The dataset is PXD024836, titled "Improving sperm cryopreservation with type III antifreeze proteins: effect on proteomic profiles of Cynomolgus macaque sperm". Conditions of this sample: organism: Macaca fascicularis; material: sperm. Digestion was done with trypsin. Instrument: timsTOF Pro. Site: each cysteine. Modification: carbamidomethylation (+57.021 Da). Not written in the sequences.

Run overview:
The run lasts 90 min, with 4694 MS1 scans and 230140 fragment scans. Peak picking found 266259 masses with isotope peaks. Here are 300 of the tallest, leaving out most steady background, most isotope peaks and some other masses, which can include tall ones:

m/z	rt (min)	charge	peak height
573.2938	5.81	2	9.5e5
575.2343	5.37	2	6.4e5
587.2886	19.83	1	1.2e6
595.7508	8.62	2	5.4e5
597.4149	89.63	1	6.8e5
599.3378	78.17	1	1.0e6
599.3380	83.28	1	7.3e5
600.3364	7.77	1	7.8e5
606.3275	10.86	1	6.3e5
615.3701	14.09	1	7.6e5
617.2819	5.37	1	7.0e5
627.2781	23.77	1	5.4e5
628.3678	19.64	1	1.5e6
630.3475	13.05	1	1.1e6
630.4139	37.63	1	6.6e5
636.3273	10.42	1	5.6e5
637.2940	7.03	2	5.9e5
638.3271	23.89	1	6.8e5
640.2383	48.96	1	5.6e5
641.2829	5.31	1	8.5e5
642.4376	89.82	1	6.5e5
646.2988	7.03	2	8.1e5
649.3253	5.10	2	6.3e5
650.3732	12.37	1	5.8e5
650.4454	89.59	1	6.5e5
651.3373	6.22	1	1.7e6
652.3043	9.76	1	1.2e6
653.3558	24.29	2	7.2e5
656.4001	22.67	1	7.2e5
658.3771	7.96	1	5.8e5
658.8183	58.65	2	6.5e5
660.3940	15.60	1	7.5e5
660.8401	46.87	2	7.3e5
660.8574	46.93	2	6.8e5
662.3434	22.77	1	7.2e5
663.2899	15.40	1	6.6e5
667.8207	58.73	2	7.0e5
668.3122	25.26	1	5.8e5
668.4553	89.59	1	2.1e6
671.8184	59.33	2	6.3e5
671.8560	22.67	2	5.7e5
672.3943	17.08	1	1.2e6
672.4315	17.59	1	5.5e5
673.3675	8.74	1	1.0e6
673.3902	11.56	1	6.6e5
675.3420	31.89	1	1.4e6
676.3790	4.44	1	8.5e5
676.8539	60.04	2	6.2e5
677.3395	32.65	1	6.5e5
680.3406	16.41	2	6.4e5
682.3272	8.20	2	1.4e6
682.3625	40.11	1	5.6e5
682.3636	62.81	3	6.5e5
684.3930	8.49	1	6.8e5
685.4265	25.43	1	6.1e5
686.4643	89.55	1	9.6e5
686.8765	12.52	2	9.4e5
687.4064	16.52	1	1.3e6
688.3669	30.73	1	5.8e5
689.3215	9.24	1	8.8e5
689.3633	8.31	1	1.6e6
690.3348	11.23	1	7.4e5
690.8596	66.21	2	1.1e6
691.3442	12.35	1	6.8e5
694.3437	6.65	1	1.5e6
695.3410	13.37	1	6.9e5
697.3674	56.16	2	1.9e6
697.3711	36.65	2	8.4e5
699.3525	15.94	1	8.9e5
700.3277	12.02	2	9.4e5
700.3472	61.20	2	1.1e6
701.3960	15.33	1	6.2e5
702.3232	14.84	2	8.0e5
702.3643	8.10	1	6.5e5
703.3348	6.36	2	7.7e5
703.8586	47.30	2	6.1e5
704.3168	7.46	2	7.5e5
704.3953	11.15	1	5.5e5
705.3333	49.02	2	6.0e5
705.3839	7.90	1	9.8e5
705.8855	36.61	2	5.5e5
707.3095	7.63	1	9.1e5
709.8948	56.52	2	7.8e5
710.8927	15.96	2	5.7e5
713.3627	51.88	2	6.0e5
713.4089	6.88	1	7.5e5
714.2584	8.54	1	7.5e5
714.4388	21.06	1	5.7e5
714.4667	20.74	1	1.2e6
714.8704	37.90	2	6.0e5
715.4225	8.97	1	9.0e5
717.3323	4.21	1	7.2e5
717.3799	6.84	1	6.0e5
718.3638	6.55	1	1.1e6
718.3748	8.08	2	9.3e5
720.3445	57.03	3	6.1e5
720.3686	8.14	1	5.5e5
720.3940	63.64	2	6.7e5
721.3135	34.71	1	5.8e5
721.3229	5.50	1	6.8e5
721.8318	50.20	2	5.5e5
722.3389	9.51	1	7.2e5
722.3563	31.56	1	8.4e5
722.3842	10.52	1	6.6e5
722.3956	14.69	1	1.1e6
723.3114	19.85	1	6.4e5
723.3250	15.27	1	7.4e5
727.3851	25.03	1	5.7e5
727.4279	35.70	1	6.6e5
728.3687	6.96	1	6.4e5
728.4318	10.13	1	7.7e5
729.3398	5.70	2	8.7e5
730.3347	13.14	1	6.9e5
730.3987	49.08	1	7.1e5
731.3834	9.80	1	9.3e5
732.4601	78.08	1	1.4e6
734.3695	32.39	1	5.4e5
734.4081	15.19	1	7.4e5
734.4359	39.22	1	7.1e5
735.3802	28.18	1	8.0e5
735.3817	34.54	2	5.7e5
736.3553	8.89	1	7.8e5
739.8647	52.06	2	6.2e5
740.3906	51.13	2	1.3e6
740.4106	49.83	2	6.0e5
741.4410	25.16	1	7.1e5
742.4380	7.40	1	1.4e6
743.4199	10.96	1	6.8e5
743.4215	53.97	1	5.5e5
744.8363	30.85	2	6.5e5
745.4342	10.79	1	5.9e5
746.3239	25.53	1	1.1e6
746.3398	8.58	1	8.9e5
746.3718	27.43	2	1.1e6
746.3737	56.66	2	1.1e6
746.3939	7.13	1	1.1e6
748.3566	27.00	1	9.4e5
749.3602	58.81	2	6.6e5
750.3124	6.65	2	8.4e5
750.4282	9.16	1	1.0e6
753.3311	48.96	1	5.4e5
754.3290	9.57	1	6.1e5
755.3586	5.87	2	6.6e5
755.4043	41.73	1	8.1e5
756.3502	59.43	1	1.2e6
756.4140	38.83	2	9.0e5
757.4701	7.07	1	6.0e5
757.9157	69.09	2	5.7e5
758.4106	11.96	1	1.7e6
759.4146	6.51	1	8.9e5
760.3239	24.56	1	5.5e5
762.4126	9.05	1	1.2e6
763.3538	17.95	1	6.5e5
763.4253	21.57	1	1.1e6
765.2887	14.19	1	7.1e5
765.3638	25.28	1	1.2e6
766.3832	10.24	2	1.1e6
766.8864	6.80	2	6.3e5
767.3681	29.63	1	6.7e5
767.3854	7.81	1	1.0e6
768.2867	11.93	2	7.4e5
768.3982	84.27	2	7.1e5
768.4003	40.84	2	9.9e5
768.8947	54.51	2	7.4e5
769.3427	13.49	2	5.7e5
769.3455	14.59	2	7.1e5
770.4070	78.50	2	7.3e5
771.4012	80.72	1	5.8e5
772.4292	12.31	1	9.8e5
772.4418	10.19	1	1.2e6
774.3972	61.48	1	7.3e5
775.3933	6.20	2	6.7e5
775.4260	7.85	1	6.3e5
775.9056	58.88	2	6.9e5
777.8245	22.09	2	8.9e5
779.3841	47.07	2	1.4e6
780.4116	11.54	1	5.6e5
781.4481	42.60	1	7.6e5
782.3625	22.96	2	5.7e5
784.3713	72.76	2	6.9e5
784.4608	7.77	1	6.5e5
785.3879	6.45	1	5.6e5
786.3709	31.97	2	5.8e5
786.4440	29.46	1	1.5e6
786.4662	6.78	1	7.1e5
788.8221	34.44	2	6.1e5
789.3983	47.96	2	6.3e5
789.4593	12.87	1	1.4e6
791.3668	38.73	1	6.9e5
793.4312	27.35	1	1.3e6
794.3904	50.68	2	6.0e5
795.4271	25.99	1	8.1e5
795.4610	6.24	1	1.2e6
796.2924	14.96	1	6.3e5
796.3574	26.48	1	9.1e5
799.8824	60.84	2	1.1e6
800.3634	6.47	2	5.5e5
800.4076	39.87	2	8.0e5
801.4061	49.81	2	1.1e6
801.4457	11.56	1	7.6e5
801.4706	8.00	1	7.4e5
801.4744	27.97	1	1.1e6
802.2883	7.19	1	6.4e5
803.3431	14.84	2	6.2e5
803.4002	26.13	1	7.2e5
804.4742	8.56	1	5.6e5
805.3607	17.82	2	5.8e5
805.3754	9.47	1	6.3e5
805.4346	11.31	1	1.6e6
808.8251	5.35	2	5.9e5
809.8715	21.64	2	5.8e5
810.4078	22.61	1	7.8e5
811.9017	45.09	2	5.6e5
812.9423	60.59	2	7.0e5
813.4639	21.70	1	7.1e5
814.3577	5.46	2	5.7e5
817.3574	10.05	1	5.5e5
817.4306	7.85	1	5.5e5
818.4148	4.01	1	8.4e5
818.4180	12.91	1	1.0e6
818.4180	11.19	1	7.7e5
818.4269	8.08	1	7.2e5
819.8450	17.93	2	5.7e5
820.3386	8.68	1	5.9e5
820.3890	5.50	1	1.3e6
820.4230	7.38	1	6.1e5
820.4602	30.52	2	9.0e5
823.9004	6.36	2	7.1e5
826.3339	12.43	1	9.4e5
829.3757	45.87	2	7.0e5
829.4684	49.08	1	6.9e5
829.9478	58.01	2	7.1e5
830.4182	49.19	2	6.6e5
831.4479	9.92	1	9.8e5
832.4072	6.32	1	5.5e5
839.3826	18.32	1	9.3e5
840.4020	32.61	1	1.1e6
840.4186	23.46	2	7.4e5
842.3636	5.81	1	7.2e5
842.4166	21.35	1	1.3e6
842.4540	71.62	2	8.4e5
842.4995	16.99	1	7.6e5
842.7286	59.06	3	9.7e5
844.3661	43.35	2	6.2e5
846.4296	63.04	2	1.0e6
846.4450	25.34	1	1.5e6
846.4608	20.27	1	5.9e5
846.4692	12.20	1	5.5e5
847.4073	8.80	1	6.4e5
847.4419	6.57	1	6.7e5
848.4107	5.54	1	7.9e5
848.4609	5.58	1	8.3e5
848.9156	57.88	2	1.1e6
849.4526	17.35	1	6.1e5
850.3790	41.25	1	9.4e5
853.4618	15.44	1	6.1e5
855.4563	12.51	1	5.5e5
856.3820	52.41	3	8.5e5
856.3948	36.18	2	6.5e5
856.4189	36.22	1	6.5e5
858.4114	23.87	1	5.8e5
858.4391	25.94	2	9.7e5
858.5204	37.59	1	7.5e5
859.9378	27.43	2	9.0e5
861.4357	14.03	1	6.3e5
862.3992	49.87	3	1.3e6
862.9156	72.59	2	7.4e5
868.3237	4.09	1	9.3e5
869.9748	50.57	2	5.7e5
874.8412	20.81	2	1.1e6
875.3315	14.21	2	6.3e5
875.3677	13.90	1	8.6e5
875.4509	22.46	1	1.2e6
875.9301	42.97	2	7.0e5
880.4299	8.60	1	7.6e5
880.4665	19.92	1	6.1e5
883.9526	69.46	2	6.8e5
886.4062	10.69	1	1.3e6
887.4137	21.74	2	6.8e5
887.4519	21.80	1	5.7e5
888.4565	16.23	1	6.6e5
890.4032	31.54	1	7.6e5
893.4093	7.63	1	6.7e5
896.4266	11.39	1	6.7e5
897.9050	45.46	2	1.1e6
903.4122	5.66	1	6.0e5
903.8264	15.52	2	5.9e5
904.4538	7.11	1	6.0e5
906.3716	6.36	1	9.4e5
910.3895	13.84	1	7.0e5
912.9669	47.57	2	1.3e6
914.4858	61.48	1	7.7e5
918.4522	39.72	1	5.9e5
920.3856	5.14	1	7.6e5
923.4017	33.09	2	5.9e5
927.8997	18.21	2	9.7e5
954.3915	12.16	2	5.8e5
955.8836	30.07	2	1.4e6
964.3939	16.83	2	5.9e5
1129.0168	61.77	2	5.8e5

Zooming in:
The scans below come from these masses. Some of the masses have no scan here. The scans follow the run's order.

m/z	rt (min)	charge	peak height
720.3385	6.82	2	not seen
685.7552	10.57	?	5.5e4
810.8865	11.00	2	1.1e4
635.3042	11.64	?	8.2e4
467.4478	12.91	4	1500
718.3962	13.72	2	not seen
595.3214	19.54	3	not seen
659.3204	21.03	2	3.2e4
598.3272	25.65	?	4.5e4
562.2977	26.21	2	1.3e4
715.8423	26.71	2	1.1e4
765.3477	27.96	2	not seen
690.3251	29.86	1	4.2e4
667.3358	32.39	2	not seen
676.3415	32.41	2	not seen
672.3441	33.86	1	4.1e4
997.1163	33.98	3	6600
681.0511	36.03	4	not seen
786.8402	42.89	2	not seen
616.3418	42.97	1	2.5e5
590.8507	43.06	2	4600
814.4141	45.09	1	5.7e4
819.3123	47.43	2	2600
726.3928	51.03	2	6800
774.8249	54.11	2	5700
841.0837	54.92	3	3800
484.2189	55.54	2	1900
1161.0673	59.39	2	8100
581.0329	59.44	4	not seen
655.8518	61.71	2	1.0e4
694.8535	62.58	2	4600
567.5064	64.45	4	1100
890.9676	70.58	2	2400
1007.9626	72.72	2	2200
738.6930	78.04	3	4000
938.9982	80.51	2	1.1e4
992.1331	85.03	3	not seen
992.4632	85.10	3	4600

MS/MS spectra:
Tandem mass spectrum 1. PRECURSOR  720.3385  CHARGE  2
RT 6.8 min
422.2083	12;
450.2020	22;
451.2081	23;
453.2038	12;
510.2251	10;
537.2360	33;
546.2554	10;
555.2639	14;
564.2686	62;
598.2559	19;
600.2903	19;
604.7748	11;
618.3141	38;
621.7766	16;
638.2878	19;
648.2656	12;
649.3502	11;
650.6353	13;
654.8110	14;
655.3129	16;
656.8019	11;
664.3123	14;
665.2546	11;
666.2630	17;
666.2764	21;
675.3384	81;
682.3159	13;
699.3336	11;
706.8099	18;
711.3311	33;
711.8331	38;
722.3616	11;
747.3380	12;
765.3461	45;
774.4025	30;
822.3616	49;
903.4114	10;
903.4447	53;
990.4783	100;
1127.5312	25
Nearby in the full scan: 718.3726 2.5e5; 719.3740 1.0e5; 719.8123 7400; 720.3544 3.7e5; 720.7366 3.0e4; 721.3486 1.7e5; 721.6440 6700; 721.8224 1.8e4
Fragment matches:
618.3141: y6
675.3384: y7
774.4025: y8
903.4447: y9
990.4783: y10
1127.5312: y11
564.2686: y11^2
450.2020: b4
537.2360: b5
666.2764: b6
765.3461: b7
822.3616: b8
555.2639: y11-H2O^2
654.8110: y13-H2O^2
648.2656: b6-H2O
747.3380: b7-H2O
451.2081: b9-H2O^2
422.2083: a4
711.3311: precursor-H2O^2
711.8331: precursor-NH3^2
453.2038: internal-HSEV
655.3129: y13-H2O^2 M+1
Proposed peptide: [+42.0106]-AQAHSEVGPSTSAR
Confidence: very likely, 90%
Alternative assignments: none

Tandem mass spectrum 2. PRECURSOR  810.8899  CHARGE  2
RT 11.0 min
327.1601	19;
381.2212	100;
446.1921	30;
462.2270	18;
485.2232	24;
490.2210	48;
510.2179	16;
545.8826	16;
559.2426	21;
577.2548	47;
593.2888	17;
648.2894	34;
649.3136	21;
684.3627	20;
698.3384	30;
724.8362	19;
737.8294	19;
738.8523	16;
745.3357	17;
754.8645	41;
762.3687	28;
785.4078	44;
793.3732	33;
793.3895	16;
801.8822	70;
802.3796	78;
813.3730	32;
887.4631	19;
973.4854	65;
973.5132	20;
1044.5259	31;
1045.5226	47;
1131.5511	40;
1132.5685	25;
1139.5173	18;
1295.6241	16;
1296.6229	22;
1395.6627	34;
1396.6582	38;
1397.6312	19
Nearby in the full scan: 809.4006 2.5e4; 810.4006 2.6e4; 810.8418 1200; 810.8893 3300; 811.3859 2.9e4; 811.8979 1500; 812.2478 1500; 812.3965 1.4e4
Fragment matches:
381.2212: y3
684.3627: y6
785.4078: y7
973.4854: y9
1044.5259: y10
1131.5511: y11
1395.6627: y13
698.3384: y13^2
762.3687: y14^2
327.1601: b3
490.2210: b4
577.2548: b5
648.2894: b6
1139.5173: b11
737.8294: b14^2
559.2426: b5-H2O
462.2270: a4
801.8822: precursor-H2O^2
802.3796: precursor-NH3^2
1396.6582: y13 M+1
Proposed peptide: PQTYSASTTTTTPHK
Confidence: near certain, 99%
Alternative assignments: none

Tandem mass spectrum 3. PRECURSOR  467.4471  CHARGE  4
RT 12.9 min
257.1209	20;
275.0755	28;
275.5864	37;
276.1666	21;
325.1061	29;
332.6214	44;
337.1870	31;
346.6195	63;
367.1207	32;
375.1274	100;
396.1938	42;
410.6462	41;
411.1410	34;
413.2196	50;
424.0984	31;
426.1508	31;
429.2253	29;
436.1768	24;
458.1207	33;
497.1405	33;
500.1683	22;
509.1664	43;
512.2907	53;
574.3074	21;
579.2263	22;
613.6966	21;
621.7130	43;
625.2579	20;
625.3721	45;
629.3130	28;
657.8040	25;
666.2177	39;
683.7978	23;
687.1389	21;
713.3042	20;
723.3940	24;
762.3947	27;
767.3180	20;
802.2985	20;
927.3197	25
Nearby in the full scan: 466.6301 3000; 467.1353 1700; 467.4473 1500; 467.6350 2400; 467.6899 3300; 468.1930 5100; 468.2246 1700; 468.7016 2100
Fragment matches:
276.1666: y2
413.2196: y3
512.2907: y4
625.3721: y5
458.1207: b3
346.6195: b5^2
375.1274: b6^2
410.6462: b7^2
621.7130: b10^2
396.1938: y3-NH3
802.2985: b7-H2O
Proposed peptide: HCCPHGAFCDLVHTR
Confidence: near certain, 99%
Alternative assignments: none

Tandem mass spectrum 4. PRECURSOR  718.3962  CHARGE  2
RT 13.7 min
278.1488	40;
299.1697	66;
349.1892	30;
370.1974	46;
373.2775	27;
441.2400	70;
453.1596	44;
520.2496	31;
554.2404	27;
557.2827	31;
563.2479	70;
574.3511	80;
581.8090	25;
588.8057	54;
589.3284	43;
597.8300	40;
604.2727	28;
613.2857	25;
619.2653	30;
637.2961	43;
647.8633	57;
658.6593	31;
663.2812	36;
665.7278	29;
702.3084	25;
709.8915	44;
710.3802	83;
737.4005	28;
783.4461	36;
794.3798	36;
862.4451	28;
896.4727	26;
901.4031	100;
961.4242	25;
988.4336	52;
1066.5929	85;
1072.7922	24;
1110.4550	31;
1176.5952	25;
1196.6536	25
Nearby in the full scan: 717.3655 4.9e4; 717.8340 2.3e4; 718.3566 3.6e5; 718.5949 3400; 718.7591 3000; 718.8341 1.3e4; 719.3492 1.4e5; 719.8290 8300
Fragment matches:
373.2775: y3
574.3511: y5
1066.5929: y10
597.8300: y11^2
441.2400: b5
862.4451: b9
1176.5952: b12
588.8057: b12^2
709.8915: precursor-NH3^2
299.1697: internal-AVQ
Proposed peptide: AAVQAVNAHSNILK
Confidence: likely, 80%
Alternative assignments: none

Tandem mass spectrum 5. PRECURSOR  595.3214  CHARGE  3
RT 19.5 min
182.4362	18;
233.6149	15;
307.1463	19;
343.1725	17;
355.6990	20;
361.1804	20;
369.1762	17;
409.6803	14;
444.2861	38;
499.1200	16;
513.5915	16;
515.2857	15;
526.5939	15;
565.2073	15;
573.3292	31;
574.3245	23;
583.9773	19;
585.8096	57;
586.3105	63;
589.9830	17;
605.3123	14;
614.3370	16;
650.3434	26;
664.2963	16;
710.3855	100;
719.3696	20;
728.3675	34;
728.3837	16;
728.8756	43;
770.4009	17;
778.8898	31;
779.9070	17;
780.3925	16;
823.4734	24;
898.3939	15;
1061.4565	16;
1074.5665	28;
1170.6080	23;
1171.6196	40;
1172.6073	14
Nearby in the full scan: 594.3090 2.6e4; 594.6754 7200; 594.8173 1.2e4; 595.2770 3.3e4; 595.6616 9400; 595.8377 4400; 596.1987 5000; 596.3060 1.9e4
Fragment matches:
444.2861: y4
573.3292: y5
710.3855: y6
355.6990: y6^2
823.4734: y7
1170.6080: y10
585.8096: y10^2
728.3837: y13^2
778.8898: y14^2
614.3370: b6
1074.5665: b10
719.3696: y13-H2O^2
586.3105: y10^2 M+1
Proposed peptide: KVTPSTPYSLHEVAVR
Confidence: very likely, 90%
Alternative assignments: none

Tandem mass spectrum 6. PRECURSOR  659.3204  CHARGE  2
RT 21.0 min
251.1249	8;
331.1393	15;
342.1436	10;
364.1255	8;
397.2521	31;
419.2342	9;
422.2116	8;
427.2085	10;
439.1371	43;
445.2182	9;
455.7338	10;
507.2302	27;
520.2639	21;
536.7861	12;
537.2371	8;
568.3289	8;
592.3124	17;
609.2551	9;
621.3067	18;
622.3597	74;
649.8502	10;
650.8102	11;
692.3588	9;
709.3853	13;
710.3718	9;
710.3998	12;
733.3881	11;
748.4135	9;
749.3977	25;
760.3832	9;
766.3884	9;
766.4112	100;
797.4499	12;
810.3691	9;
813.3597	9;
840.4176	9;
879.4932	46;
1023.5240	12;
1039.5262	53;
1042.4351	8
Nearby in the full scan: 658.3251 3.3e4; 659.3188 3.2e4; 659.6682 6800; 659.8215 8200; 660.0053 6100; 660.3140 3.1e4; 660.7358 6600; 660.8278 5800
Fragment matches:
397.2521: y3
622.3597: y5
709.3853: y6
766.4112: y7
879.4932: y8
1039.5262: y9
520.2639: y9^2
439.1371: b3
609.2551: b5
692.3588: y6-NH3
650.8102: precursor-NH3^2
331.1393: internal-CLG
Proposed peptide: FMCLGSPQHLK
Confidence: near certain, 99%
Alternative assignments: none

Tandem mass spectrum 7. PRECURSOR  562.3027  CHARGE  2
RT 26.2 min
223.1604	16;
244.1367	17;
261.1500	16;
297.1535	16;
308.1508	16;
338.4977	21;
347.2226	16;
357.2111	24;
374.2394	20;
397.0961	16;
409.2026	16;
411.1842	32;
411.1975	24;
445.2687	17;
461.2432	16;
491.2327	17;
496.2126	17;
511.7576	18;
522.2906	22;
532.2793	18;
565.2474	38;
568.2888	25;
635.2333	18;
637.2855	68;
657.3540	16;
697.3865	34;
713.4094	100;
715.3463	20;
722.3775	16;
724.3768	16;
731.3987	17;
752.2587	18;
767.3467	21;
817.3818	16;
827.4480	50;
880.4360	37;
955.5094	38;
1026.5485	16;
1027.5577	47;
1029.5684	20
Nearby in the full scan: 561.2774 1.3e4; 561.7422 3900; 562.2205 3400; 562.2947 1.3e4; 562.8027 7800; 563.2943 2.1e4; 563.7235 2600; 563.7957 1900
Fragment matches:
261.1500: y2
374.2394: y3
713.4094: y6
357.2111: y6^2
827.4480: y7
955.5094: y8
1026.5485: y9
297.1535: b3
411.1975: b4
637.2855: b6
491.2327: b5-NH3
Proposed peptide: PAQNPELLNK
Confidence: near certain, 99%
Alternative assignments: none

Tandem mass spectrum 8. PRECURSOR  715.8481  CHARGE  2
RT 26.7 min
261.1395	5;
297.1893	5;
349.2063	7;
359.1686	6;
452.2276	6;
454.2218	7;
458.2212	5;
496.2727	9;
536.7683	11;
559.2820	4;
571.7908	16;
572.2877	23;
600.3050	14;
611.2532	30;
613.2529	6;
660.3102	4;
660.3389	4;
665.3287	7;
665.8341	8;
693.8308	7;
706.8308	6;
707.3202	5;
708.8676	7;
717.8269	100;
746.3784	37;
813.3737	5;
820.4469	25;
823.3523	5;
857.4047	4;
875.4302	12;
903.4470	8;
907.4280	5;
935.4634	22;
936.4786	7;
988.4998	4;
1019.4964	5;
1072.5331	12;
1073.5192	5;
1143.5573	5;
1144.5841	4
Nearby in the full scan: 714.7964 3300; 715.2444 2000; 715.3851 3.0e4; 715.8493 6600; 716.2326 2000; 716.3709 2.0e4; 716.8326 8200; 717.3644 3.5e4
Fragment matches:
349.2063: y3
496.2727: y4
820.4469: y7
1072.5331: y9
536.7683: y9^2
1143.5573: y10
572.2877: y10^2
665.3287: y11^2
359.1686: b3
611.2532: b5
665.8341: y11^2 M+1
Proposed peptide: TWAHDPNIFTTK
Confidence: near certain, 99%
Alternative assignments: none

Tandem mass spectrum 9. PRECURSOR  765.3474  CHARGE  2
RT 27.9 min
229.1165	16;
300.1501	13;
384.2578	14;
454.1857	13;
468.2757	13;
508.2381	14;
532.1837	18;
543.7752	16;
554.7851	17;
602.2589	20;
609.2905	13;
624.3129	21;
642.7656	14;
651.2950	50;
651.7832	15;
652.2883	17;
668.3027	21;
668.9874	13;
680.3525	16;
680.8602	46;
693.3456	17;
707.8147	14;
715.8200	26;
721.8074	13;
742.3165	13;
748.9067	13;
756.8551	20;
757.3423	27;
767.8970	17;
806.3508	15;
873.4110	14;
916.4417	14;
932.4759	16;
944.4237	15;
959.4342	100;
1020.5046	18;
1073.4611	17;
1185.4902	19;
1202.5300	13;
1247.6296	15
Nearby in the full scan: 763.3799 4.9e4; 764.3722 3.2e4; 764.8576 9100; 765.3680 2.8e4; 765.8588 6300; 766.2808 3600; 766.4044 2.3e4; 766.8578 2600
Fragment matches:
668.3027: y5
959.4342: y8
1202.5300: y10
651.2950: y11^2
715.8200: y12^2
229.1165: b2
642.7656: b11^2
1185.4902: y10-NH3
Proposed peptide: VEVENPGHCDFVK
Confidence: near certain, 99%
Alternative assignments: none

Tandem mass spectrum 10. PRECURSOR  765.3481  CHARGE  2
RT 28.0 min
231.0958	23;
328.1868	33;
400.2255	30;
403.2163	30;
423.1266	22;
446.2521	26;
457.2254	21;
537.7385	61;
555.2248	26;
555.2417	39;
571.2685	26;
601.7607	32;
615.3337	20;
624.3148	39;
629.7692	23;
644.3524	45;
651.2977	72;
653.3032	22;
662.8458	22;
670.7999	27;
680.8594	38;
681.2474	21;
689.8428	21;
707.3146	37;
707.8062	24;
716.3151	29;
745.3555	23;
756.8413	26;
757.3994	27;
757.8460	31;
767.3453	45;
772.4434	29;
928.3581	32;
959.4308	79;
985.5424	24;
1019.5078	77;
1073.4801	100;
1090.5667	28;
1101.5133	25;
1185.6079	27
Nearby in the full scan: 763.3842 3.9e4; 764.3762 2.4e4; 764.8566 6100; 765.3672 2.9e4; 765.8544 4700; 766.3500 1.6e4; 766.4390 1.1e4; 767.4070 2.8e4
Fragment matches:
959.4308: y8
1073.4801: y9
601.7607: y10^2
651.2977: y11^2
328.1868: b3
457.2254: b4
571.2685: b5
707.3146: y12-NH3^2
756.8413: precursor-NH3^2
Proposed peptide: VEVENPGHCDFVK
Confidence: likely, 70%
Alternative assignments: none

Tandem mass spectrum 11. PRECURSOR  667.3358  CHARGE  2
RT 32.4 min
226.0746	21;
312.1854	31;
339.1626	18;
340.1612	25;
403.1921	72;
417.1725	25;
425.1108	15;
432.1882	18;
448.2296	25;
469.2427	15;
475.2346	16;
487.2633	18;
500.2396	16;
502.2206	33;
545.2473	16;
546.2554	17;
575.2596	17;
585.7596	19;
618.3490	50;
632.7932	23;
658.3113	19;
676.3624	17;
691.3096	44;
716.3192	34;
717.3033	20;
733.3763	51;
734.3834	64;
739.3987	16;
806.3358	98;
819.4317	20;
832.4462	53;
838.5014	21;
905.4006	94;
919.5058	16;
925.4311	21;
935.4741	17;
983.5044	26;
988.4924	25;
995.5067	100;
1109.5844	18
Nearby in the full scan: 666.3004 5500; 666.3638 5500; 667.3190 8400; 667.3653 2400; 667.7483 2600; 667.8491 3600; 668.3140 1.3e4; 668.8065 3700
Fragment matches:
618.3490: y5
733.3763: y6
832.4462: y7
995.5067: y8
339.1626: b3
502.2206: b4
716.3192: b6
Proposed peptide: QD[-18.0106]LYVDQLTTR
Confidence: toss-up, 40%
Alternative assignments: none

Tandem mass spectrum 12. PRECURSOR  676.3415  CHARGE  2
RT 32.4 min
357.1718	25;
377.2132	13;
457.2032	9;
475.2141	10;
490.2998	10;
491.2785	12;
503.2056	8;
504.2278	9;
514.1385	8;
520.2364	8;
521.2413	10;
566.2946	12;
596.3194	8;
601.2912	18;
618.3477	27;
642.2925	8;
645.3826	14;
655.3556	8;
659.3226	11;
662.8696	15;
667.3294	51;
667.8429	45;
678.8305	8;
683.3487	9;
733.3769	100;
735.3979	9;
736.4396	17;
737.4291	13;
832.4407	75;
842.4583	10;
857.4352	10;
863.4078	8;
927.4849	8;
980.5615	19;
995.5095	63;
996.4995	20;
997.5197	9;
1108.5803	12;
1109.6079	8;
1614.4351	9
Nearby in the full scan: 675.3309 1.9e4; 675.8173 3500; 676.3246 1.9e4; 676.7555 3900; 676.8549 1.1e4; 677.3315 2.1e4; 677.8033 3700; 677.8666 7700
Fragment matches:
377.2132: y3
490.2998: y4
618.3477: y5
733.3769: y6
832.4407: y7
995.5095: y8
1108.5803: y9
357.1718: b3
520.2364: b4
503.2056: b4-NH3
601.2912: b5-H2O
667.3294: precursor-H2O^2
667.8429: precursor-NH3^2
Proposed peptide: QDLYVDQLTTR
Confidence: near certain, 99%
Alternative assignments: none

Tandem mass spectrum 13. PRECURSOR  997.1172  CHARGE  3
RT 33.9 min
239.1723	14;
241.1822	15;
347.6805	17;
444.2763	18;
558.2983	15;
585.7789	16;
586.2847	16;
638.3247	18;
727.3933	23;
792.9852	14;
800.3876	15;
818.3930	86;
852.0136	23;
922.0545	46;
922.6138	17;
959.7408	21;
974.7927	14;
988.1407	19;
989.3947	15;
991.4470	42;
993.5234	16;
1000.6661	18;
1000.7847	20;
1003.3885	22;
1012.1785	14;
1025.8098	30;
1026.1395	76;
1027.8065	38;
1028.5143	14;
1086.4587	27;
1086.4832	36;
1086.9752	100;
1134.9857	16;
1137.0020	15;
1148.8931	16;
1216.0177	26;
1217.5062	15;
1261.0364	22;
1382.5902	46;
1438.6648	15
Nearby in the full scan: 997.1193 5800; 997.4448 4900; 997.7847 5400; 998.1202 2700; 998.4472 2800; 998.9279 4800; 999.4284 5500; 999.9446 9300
Fragment matches:
347.6805: y6^2
1086.4832: y20^2
1216.0177: y22^2
1438.6648: y27^2
818.3930: b8
1028.5143: b10
1382.5902: y13-NH3
800.3876: b8-H2O
991.4470: precursor-NH3^3
Proposed peptide: ILSGTSCVPLGQCGCTEPAGSYHPVGER
Confidence: long shot, 30%
Alternative assignments: none

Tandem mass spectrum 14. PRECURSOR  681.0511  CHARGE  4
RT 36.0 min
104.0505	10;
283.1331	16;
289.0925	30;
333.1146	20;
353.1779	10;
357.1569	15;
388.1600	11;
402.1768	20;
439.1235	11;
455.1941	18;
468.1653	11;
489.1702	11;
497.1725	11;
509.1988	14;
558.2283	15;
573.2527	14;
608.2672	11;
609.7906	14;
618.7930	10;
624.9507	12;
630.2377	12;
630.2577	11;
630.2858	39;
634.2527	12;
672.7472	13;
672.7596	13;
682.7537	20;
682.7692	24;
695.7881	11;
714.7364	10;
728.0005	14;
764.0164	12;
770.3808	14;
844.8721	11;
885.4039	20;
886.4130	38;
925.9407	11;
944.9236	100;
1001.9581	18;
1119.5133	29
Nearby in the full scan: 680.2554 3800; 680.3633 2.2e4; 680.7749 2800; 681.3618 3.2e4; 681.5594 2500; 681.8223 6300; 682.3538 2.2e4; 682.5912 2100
Fragment matches:
770.3808: y7
885.4039: y8
1119.5133: y10
609.7906: y11^2
944.9236: y17^2
630.2858: y17^3
764.0164: y20^3
333.1146: b4
388.1600: internal-VCQ
402.1768: internal-CQL
104.0505: M immonium
Proposed peptide: SGMGVCQLPGESHYVSFDGSNHSIR
Confidence: very likely, 90%
Alternative assignments: none

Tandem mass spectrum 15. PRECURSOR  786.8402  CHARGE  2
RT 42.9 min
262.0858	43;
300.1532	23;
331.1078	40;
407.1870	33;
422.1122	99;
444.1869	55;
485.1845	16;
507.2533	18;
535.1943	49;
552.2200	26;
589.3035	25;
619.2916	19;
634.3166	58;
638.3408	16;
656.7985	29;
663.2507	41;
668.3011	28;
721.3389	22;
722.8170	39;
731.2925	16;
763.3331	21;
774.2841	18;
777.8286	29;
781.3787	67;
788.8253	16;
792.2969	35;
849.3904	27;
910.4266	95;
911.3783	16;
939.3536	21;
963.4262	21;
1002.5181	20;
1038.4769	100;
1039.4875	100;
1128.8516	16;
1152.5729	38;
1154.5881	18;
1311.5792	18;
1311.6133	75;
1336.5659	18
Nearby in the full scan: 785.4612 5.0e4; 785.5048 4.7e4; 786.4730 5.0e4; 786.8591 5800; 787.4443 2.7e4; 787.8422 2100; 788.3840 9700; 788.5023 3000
Fragment matches:
407.1870: y3
634.3166: y5
781.3787: y6
910.4266: y7
1038.4769: y8
1311.6133: y10
262.0858: b2
422.1122: b3
535.1943: b4
663.2507: b5
792.2969: b6
939.3536: b7
774.2841: b6-H2O
777.8286: precursor-H2O^2
1039.4875: y8 M+1
Proposed peptide: TCCLQEFNIMEK
Confidence: near certain, 99%
Alternative assignments: none

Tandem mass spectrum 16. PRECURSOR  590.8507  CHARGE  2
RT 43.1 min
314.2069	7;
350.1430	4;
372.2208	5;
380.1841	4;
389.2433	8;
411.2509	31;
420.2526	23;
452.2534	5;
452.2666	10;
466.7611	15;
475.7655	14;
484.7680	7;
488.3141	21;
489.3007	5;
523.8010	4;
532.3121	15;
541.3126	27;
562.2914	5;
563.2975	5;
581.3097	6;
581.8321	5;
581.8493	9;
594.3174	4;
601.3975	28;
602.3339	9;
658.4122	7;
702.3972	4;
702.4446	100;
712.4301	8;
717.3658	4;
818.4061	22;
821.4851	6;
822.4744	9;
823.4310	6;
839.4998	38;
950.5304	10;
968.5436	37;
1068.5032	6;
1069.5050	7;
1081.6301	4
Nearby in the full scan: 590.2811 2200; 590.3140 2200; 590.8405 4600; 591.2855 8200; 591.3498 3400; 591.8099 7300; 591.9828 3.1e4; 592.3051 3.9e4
Fragment matches:
389.2433: y3
488.3141: y4
601.3975: y5
702.4446: y6
839.4998: y7
420.2526: y7^2
968.5436: y8
1081.6301: y9
541.3126: y9^2
372.2208: y3-NH3
821.4851: y7-H2O
822.4744: y7-NH3
411.2509: y7-H2O^2
950.5304: y8-H2O
475.7655: y8-H2O^2
532.3121: y9-H2O^2
562.2914: b5-H2O
314.2069: a3
581.8493: precursor-H2O^2
Proposed peptide: VLEHTIVTLR
Confidence: near certain, 99%
Alternative assignments: none

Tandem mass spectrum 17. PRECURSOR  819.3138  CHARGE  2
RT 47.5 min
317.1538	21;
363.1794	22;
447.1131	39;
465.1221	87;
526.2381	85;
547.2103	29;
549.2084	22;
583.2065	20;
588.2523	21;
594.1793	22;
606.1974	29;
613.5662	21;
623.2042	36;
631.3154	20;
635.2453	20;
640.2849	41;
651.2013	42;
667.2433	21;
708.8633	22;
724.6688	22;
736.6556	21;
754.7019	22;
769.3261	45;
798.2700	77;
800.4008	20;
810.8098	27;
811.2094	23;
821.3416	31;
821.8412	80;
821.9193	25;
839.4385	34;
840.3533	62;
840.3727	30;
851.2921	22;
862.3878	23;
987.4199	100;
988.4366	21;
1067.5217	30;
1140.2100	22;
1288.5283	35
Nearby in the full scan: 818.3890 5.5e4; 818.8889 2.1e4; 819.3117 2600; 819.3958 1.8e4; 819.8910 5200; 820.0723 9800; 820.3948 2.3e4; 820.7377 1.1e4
Fragment matches:
363.1794: y3
526.2381: y4
640.2849: y5
769.3261: y6
840.3727: y7
987.4199: y8
1288.5283: y10
465.1221: b4
651.2013: b5
798.2700: b6
447.1131: b4-H2O
851.2921: b7-H2O
623.2042: a5
810.8098: precursor-NH3^2
Proposed peptide: M[+15.9949]DSDWFAENYMGR
Confidence: near certain, 99%
Alternative assignments: none

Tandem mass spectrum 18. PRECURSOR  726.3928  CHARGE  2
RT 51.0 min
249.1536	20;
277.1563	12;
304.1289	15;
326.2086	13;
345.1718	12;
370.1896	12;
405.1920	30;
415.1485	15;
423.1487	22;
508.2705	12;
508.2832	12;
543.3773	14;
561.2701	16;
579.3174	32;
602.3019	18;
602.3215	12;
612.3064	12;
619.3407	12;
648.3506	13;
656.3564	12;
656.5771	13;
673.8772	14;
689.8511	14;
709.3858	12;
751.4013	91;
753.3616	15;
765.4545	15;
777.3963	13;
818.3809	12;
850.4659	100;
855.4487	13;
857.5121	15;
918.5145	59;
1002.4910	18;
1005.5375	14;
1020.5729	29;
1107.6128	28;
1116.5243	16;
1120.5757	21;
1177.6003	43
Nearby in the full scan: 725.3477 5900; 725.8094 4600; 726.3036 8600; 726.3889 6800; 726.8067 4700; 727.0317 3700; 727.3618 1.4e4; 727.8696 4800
Fragment matches:
508.2832: y4
579.3174: y5
751.4013: y7
850.4659: y8
1020.5729: y10
1107.6128: y11
345.1718: b4
602.3019: b7
1177.6003: y12-NH3
673.8772: y14-H2O^2
855.4487: b10-H2O
Proposed peptide: SGLSSGLVTAALYGR
Confidence: very likely, 90%
Alternative assignments: none

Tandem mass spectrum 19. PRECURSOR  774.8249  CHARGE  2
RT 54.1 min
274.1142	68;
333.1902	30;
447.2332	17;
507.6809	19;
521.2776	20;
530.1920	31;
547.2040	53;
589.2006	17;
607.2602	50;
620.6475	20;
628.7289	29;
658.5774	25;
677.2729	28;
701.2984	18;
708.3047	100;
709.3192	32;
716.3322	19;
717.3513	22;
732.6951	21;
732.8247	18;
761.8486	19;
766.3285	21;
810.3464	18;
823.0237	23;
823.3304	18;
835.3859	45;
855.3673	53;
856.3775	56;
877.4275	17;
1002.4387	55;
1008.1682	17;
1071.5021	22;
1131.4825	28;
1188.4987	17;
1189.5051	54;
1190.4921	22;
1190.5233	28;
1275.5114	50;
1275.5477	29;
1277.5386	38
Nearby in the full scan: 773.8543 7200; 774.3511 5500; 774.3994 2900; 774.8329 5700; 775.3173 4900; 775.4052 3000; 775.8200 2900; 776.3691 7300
Fragment matches:
333.1902: y2
447.2332: y3
607.2602: y4
708.3047: y5
855.3673: y6
1002.4387: y7
1131.4825: y8
1188.4987: y9
1275.5477: y10
274.1142: b2
547.2040: b5
823.3304: b7-H2O
766.3285: precursor-NH3^2
856.3775: y6 M+1
Proposed peptide: SWSGEFFTCNWK
Confidence: near certain, 99%
Alternative assignments: none

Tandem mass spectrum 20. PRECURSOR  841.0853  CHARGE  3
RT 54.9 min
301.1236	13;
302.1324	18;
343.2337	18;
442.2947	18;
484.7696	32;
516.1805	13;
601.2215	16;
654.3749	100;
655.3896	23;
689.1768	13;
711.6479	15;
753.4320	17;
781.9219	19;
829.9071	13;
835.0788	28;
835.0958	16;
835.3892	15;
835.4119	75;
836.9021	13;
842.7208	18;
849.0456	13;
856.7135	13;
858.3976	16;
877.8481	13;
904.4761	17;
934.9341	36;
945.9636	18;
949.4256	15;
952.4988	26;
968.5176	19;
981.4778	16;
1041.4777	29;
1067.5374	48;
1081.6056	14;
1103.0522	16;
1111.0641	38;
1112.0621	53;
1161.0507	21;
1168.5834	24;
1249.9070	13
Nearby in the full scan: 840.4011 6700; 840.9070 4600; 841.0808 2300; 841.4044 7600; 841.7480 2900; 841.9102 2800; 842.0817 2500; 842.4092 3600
Fragment matches:
343.2337: y3
442.2947: y4
654.3749: y6
753.4320: y7
968.5176: y9
484.7696: y9^2
1081.6056: y10
952.4988: y17^2
1067.5374: y19^2
1111.0641: y20^2
301.1236: b2
601.2215: b5-NH3
835.0788: precursor-H2O^3
835.4119: precursor-NH3^3
Proposed peptide: WNSTEVNELHETLQSVPDVPVK
Confidence: very likely, 90%
Alternative assignments: none

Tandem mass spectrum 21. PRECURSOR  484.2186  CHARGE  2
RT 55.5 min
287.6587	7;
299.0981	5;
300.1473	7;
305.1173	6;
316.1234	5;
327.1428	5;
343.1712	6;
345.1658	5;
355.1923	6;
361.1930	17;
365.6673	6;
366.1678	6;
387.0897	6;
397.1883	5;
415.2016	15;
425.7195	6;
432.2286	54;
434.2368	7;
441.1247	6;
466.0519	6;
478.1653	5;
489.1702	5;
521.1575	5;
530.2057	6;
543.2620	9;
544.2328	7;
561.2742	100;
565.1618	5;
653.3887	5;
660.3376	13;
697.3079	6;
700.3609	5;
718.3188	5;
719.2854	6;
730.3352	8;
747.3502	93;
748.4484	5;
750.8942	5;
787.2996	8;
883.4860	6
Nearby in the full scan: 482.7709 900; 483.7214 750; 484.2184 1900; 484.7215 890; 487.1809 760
Fragment matches:
361.1930: y2
432.2286: y3
561.2742: y4
747.3502: y5
415.2016: y3-NH3
543.2620: y4-H2O
730.3352: y5-NH3
365.6673: y5-NH3^2
Proposed peptide: GYWEAWR
Confidence: near certain, 98%
Alternative assignments: none

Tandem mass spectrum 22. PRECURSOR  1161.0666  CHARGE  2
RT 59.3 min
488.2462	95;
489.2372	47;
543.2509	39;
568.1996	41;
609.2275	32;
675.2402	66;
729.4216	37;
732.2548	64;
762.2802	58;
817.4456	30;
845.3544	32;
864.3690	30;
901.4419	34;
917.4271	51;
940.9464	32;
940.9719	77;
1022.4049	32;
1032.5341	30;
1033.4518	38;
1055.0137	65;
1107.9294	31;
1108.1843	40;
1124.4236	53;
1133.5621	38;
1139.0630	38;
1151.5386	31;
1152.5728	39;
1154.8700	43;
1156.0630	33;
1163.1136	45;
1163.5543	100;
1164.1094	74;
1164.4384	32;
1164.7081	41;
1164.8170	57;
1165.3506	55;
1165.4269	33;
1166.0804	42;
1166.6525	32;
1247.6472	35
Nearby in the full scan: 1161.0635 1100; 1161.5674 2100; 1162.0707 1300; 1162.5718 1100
Fragment matches:
488.2462: y4
729.4216: y6
1032.5341: y9
1133.5621: y10
762.2802: b6
1152.5728: precursor-NH3^2
Proposed peptide: NVLDCCISLLTESSLKPTDR
Confidence: very likely, 90%
Alternative assignments: none

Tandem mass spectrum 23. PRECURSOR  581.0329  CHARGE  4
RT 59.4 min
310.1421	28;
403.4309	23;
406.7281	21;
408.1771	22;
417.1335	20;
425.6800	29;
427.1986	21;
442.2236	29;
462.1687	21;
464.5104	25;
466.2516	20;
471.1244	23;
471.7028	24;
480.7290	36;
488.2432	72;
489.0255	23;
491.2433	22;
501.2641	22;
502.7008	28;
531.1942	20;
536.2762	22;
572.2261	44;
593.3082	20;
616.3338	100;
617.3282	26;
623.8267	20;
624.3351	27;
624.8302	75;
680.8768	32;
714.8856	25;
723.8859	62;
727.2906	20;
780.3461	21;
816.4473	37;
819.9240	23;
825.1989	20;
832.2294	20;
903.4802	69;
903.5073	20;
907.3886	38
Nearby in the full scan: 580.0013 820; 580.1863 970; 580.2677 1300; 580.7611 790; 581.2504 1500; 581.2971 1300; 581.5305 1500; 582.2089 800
Fragment matches:
488.2432: y4
616.3338: y5
816.4473: y7
903.4802: y8
623.8267: y11^2
723.8859: y13^2
442.2236: b4
714.8856: y13-H2O^2
Proposed peptide: NVLDCCISLLTESSLKPTDR
Confidence: very likely, 90%
Alternative assignments: none

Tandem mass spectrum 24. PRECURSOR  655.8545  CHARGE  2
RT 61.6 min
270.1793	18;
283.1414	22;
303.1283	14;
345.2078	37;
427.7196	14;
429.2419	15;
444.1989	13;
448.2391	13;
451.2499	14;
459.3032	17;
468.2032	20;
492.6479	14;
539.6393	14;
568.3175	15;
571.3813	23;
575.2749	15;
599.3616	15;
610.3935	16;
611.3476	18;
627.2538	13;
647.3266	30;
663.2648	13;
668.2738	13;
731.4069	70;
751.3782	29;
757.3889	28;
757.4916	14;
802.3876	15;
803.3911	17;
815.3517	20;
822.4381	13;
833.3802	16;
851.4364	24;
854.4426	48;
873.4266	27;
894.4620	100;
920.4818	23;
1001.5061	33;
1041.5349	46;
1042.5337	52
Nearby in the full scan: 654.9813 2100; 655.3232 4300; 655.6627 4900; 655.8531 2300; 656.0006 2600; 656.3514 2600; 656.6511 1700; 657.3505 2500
Fragment matches:
345.2078: y3
571.3813: y5
731.4069: y6
894.4620: y7
1041.5349: y8
270.1793: b3
1042.5337: y8 M+1
Proposed peptide: GVLFYCILPTK
Confidence: near certain, 99%
Alternative assignments: none

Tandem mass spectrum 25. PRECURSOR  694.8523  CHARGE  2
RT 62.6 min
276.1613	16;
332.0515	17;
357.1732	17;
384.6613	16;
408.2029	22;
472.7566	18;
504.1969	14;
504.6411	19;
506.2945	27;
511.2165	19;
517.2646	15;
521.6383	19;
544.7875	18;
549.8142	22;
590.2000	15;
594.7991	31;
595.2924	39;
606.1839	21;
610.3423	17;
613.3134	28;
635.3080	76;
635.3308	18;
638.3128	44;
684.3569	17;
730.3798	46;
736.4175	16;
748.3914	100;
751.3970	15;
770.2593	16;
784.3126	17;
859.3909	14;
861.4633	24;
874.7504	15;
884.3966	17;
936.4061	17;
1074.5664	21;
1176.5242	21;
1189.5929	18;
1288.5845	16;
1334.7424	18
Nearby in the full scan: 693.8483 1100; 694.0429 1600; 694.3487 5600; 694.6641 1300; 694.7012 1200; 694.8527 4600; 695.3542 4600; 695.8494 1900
Fragment matches:
276.1613: y2
635.3080: y5
748.3914: y6
861.4633: y7
472.7566: y8^2
594.7991: y10^2
638.3128: y11^2
730.3798: y6-H2O
Proposed peptide: LSDET[-18.0106]LIDIMTR
Confidence: long shot, 35%
Alternative assignments: LSD[-18.0106]ETLIDIMTR, long shot, 20%; LS[-18.0106]DETLIDIMTR, long shot, 15%; LSDE[-18.0106]TLIDIMTR, long shot, 10%
Localization is not certain.

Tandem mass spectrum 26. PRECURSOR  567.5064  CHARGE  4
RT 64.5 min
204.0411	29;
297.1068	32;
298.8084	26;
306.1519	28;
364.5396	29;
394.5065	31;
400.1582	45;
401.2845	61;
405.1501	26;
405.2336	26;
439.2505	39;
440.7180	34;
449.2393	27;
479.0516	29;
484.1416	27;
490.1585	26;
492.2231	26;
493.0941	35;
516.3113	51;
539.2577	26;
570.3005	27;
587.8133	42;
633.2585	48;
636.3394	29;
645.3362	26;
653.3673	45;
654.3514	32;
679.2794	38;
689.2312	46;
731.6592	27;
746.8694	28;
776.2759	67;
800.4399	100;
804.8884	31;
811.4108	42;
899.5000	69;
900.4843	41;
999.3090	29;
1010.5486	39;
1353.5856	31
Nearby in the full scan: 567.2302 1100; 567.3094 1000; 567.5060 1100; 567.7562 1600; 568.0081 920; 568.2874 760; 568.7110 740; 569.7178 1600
Fragment matches:
401.2845: y3
516.3113: y4
653.3673: y5
800.4399: y6
899.5000: y7
587.8133: y9^2
776.2759: b6
636.3394: y5-NH3
400.1582: internal-FHD
Proposed peptide: SCRPCDEGMFQVFHDLLR
Confidence: very likely, 90%
Alternative assignments: none

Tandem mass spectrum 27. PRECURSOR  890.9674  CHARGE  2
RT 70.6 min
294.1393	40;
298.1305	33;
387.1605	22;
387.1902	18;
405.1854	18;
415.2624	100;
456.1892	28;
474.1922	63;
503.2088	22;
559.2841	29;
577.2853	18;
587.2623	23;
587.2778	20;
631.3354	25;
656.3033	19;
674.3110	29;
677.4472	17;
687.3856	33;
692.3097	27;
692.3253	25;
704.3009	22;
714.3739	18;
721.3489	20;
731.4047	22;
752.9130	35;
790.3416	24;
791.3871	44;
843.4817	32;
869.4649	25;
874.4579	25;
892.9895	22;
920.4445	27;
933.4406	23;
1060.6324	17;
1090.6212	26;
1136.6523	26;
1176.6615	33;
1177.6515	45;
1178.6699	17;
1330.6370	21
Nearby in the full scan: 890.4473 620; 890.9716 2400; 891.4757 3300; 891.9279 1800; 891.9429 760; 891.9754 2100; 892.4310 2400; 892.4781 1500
Fragment matches:
415.2624: y3
843.4817: y7
1176.6615: y10
752.9130: y13^2
692.3253: b6
791.3871: b7
387.1605: b3-H2O
474.1922: b4-H2O
587.2778: b5-H2O
674.3110: b6-H2O
920.4445: b8-H2O
Proposed peptide: EFQSLSVFIDSIPK[+43.0058]K
Confidence: long shot, 30%
Alternative assignments: EFQSLSVFIDSIPKK[+43.0058], long shot, 10%
Localization is not certain.

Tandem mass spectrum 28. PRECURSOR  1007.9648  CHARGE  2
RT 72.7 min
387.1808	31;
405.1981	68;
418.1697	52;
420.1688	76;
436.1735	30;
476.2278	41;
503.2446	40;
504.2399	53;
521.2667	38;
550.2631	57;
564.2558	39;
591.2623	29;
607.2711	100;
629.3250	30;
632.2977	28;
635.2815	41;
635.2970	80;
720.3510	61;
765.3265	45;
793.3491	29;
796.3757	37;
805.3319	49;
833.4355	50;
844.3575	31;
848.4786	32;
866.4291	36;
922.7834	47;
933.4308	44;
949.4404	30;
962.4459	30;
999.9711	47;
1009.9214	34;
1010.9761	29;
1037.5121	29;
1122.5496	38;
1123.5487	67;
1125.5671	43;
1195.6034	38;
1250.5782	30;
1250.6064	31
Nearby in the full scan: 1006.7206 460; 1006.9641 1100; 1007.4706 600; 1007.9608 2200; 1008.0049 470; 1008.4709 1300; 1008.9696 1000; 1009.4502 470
Fragment matches:
405.1981: y3
476.2278: y4
607.2711: y5
720.3510: y6
833.4355: y7
1122.5496: y10
1250.6064: y12
436.1735: b4
765.3265: b7
387.1808: y3-H2O
418.1697: b4-H2O
632.2977: b6-H2O
805.3319: b8-NH3
Proposed peptide: NSSFLTDGASAMLIMAEEK
Confidence: very likely, 90%
Alternative assignments: none

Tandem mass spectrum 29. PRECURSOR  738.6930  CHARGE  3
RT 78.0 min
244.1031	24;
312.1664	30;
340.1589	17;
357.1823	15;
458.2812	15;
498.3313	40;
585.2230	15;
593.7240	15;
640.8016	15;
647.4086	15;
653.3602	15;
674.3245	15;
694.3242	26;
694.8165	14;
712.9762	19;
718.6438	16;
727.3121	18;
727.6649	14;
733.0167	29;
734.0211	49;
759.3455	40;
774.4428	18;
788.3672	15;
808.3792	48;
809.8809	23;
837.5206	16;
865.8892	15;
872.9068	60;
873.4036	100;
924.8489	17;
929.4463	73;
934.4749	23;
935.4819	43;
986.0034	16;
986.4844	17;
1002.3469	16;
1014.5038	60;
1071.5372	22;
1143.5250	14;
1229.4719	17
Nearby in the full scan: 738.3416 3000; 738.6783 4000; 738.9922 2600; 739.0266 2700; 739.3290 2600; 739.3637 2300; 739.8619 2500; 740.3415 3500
Fragment matches:
498.3313: y4
774.4428: y6
934.4749: y7
1071.5372: y8
694.3242: y11^2
808.3792: y13^2
872.9068: y14^2
929.4463: y15^2
986.0034: y16^2
1014.5038: y17^2
244.1031: b2
1143.5250: b10
640.8016: b11^2
733.0167: precursor-NH3^3
873.4036: y14^2 M+1
Proposed peptide: WGIIEVENMAHCEFPLLR
Confidence: near certain, 99%
Alternative assignments: none

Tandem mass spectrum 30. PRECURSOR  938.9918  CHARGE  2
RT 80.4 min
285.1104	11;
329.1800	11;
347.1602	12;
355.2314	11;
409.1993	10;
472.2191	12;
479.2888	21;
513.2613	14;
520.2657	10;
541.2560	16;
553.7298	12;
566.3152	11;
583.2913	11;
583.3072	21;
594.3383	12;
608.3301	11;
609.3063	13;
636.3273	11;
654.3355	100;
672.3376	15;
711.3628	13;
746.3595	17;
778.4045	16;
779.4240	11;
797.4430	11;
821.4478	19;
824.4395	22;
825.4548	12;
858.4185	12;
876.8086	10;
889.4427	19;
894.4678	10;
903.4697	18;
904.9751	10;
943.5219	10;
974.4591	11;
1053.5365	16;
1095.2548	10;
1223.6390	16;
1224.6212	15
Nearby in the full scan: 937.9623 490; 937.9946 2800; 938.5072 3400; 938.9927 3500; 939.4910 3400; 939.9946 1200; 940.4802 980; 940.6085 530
Fragment matches:
479.2888: y4
778.4045: y7
1053.5365: y9
1223.6390: y11
797.4430: y15^2
903.4697: y17^2
541.2560: b6
654.3355: b7
711.3628: b8
824.4395: b9
889.4427: y8-NH3
894.4678: y17-H2O^2
636.3273: b7-H2O
513.2613: a6
Proposed peptide: APDSGLLGLFQGQNPLLH
Confidence: very likely, 90%
Alternative assignments: none

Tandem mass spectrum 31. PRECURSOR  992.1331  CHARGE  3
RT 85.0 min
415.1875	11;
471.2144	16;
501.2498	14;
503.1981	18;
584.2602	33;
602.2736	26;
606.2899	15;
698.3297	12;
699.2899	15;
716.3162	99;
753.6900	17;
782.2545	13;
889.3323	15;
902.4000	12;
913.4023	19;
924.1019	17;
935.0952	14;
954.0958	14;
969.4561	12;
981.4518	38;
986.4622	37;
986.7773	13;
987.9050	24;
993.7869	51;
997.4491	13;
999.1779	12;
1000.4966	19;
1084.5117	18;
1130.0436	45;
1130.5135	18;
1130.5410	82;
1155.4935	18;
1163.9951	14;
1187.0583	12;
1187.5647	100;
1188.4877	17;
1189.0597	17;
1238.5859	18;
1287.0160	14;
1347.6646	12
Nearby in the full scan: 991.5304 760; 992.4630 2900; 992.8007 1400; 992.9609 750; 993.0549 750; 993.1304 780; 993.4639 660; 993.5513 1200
Fragment matches:
1000.4966: y8
1130.0436: y19^2
1187.0583: y20^2
602.2736: b6
716.3162: b7
584.2602: b6-H2O
699.2899: b7-NH3
986.4622: precursor-NH3^3
415.1875: internal-NSVN
1130.5410: y19^2 M+1
Proposed peptide: ATENSVNPCPDDTLISFLPLAHMFER
Confidence: toss-up, 60%
Alternative assignments: none

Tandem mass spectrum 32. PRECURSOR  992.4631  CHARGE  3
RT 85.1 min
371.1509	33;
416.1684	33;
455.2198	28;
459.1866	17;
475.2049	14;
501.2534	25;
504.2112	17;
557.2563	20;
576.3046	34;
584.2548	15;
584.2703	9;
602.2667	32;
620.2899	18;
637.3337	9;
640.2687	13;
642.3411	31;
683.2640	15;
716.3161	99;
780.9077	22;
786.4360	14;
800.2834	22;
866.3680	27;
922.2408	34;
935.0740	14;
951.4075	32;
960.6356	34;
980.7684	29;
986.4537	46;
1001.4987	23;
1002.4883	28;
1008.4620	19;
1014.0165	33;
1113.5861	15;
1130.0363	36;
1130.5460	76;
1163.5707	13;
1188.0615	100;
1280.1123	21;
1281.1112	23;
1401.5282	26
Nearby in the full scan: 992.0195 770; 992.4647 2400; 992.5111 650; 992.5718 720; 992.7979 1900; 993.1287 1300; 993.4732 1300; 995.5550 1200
Fragment matches:
1113.5861: y9
1001.4987: y17^2
1130.0363: y19^2
1280.1123: y22^2
416.1684: b4
602.2667: b6
716.3161: b7
1401.5282: b13
584.2703: b6-H2O
1188.0615: b22-H2O^2
986.4537: precursor-NH3^3
1130.5460: y19^2 M+1
Proposed peptide: ATENSVNPCPDDTLISFLPLAHMFER with an M+1 precursor
Confidence: toss-up, 60%
Alternative assignments: none

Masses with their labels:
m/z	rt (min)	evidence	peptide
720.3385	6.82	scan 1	[+42.0106]-AQAHSEVGPSTSAR
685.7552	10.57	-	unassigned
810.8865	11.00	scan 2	PQTYSASTTTTTPHK
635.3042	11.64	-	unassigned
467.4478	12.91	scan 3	HCCPHGAFCDLVHTR
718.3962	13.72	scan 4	AAVQAVNAHSNILK (uncertain)
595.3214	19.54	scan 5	KVTPSTPYSLHEVAVR
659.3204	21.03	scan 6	FMCLGSPQHLK
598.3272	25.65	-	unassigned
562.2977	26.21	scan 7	PAQNPELLNK
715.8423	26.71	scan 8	TWAHDPNIFTTK
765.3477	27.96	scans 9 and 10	VEVENPGHCDFVK
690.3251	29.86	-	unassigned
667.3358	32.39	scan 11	QD[-18.0106]LYVDQLTTR (only a guess)
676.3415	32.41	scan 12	QDLYVDQLTTR
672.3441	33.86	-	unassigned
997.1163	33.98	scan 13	ILSGTSCVPLGQCGCTEPAGSYHPVGER (only a guess)
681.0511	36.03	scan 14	SGMGVCQLPGESHYVSFDGSNHSIR
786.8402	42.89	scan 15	TCCLQEFNIMEK
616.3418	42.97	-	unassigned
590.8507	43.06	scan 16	VLEHTIVTLR
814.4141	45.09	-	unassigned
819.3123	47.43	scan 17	M[+15.9949]DSDWFAENYMGR
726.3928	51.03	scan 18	SGLSSGLVTAALYGR
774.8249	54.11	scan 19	SWSGEFFTCNWK
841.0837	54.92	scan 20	WNSTEVNELHETLQSVPDVPVK
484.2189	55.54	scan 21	GYWEAWR
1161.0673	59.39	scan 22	NVLDCCISLLTESSLKPTDR
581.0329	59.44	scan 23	NVLDCCISLLTESSLKPTDR
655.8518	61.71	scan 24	GVLFYCILPTK
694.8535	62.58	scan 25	LSDET[-18.0106]LIDIMTR (site uncertain)
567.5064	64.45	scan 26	SCRPCDEGMFQVFHDLLR
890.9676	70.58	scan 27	EFQSLSVFIDSIPK[+43.0058]K (only a guess)
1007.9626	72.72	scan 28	NSSFLTDGASAMLIMAEEK
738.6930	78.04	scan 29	WGIIEVENMAHCEFPLLR
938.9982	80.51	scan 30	APDSGLLGLFQGQNPLLH
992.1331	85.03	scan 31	ATENSVNPCPDDTLISFLPLAHMFER (uncertain)
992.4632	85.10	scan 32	ATENSVNPCPDDTLISFLPLAHMFER with an M+1 precursor (uncertain)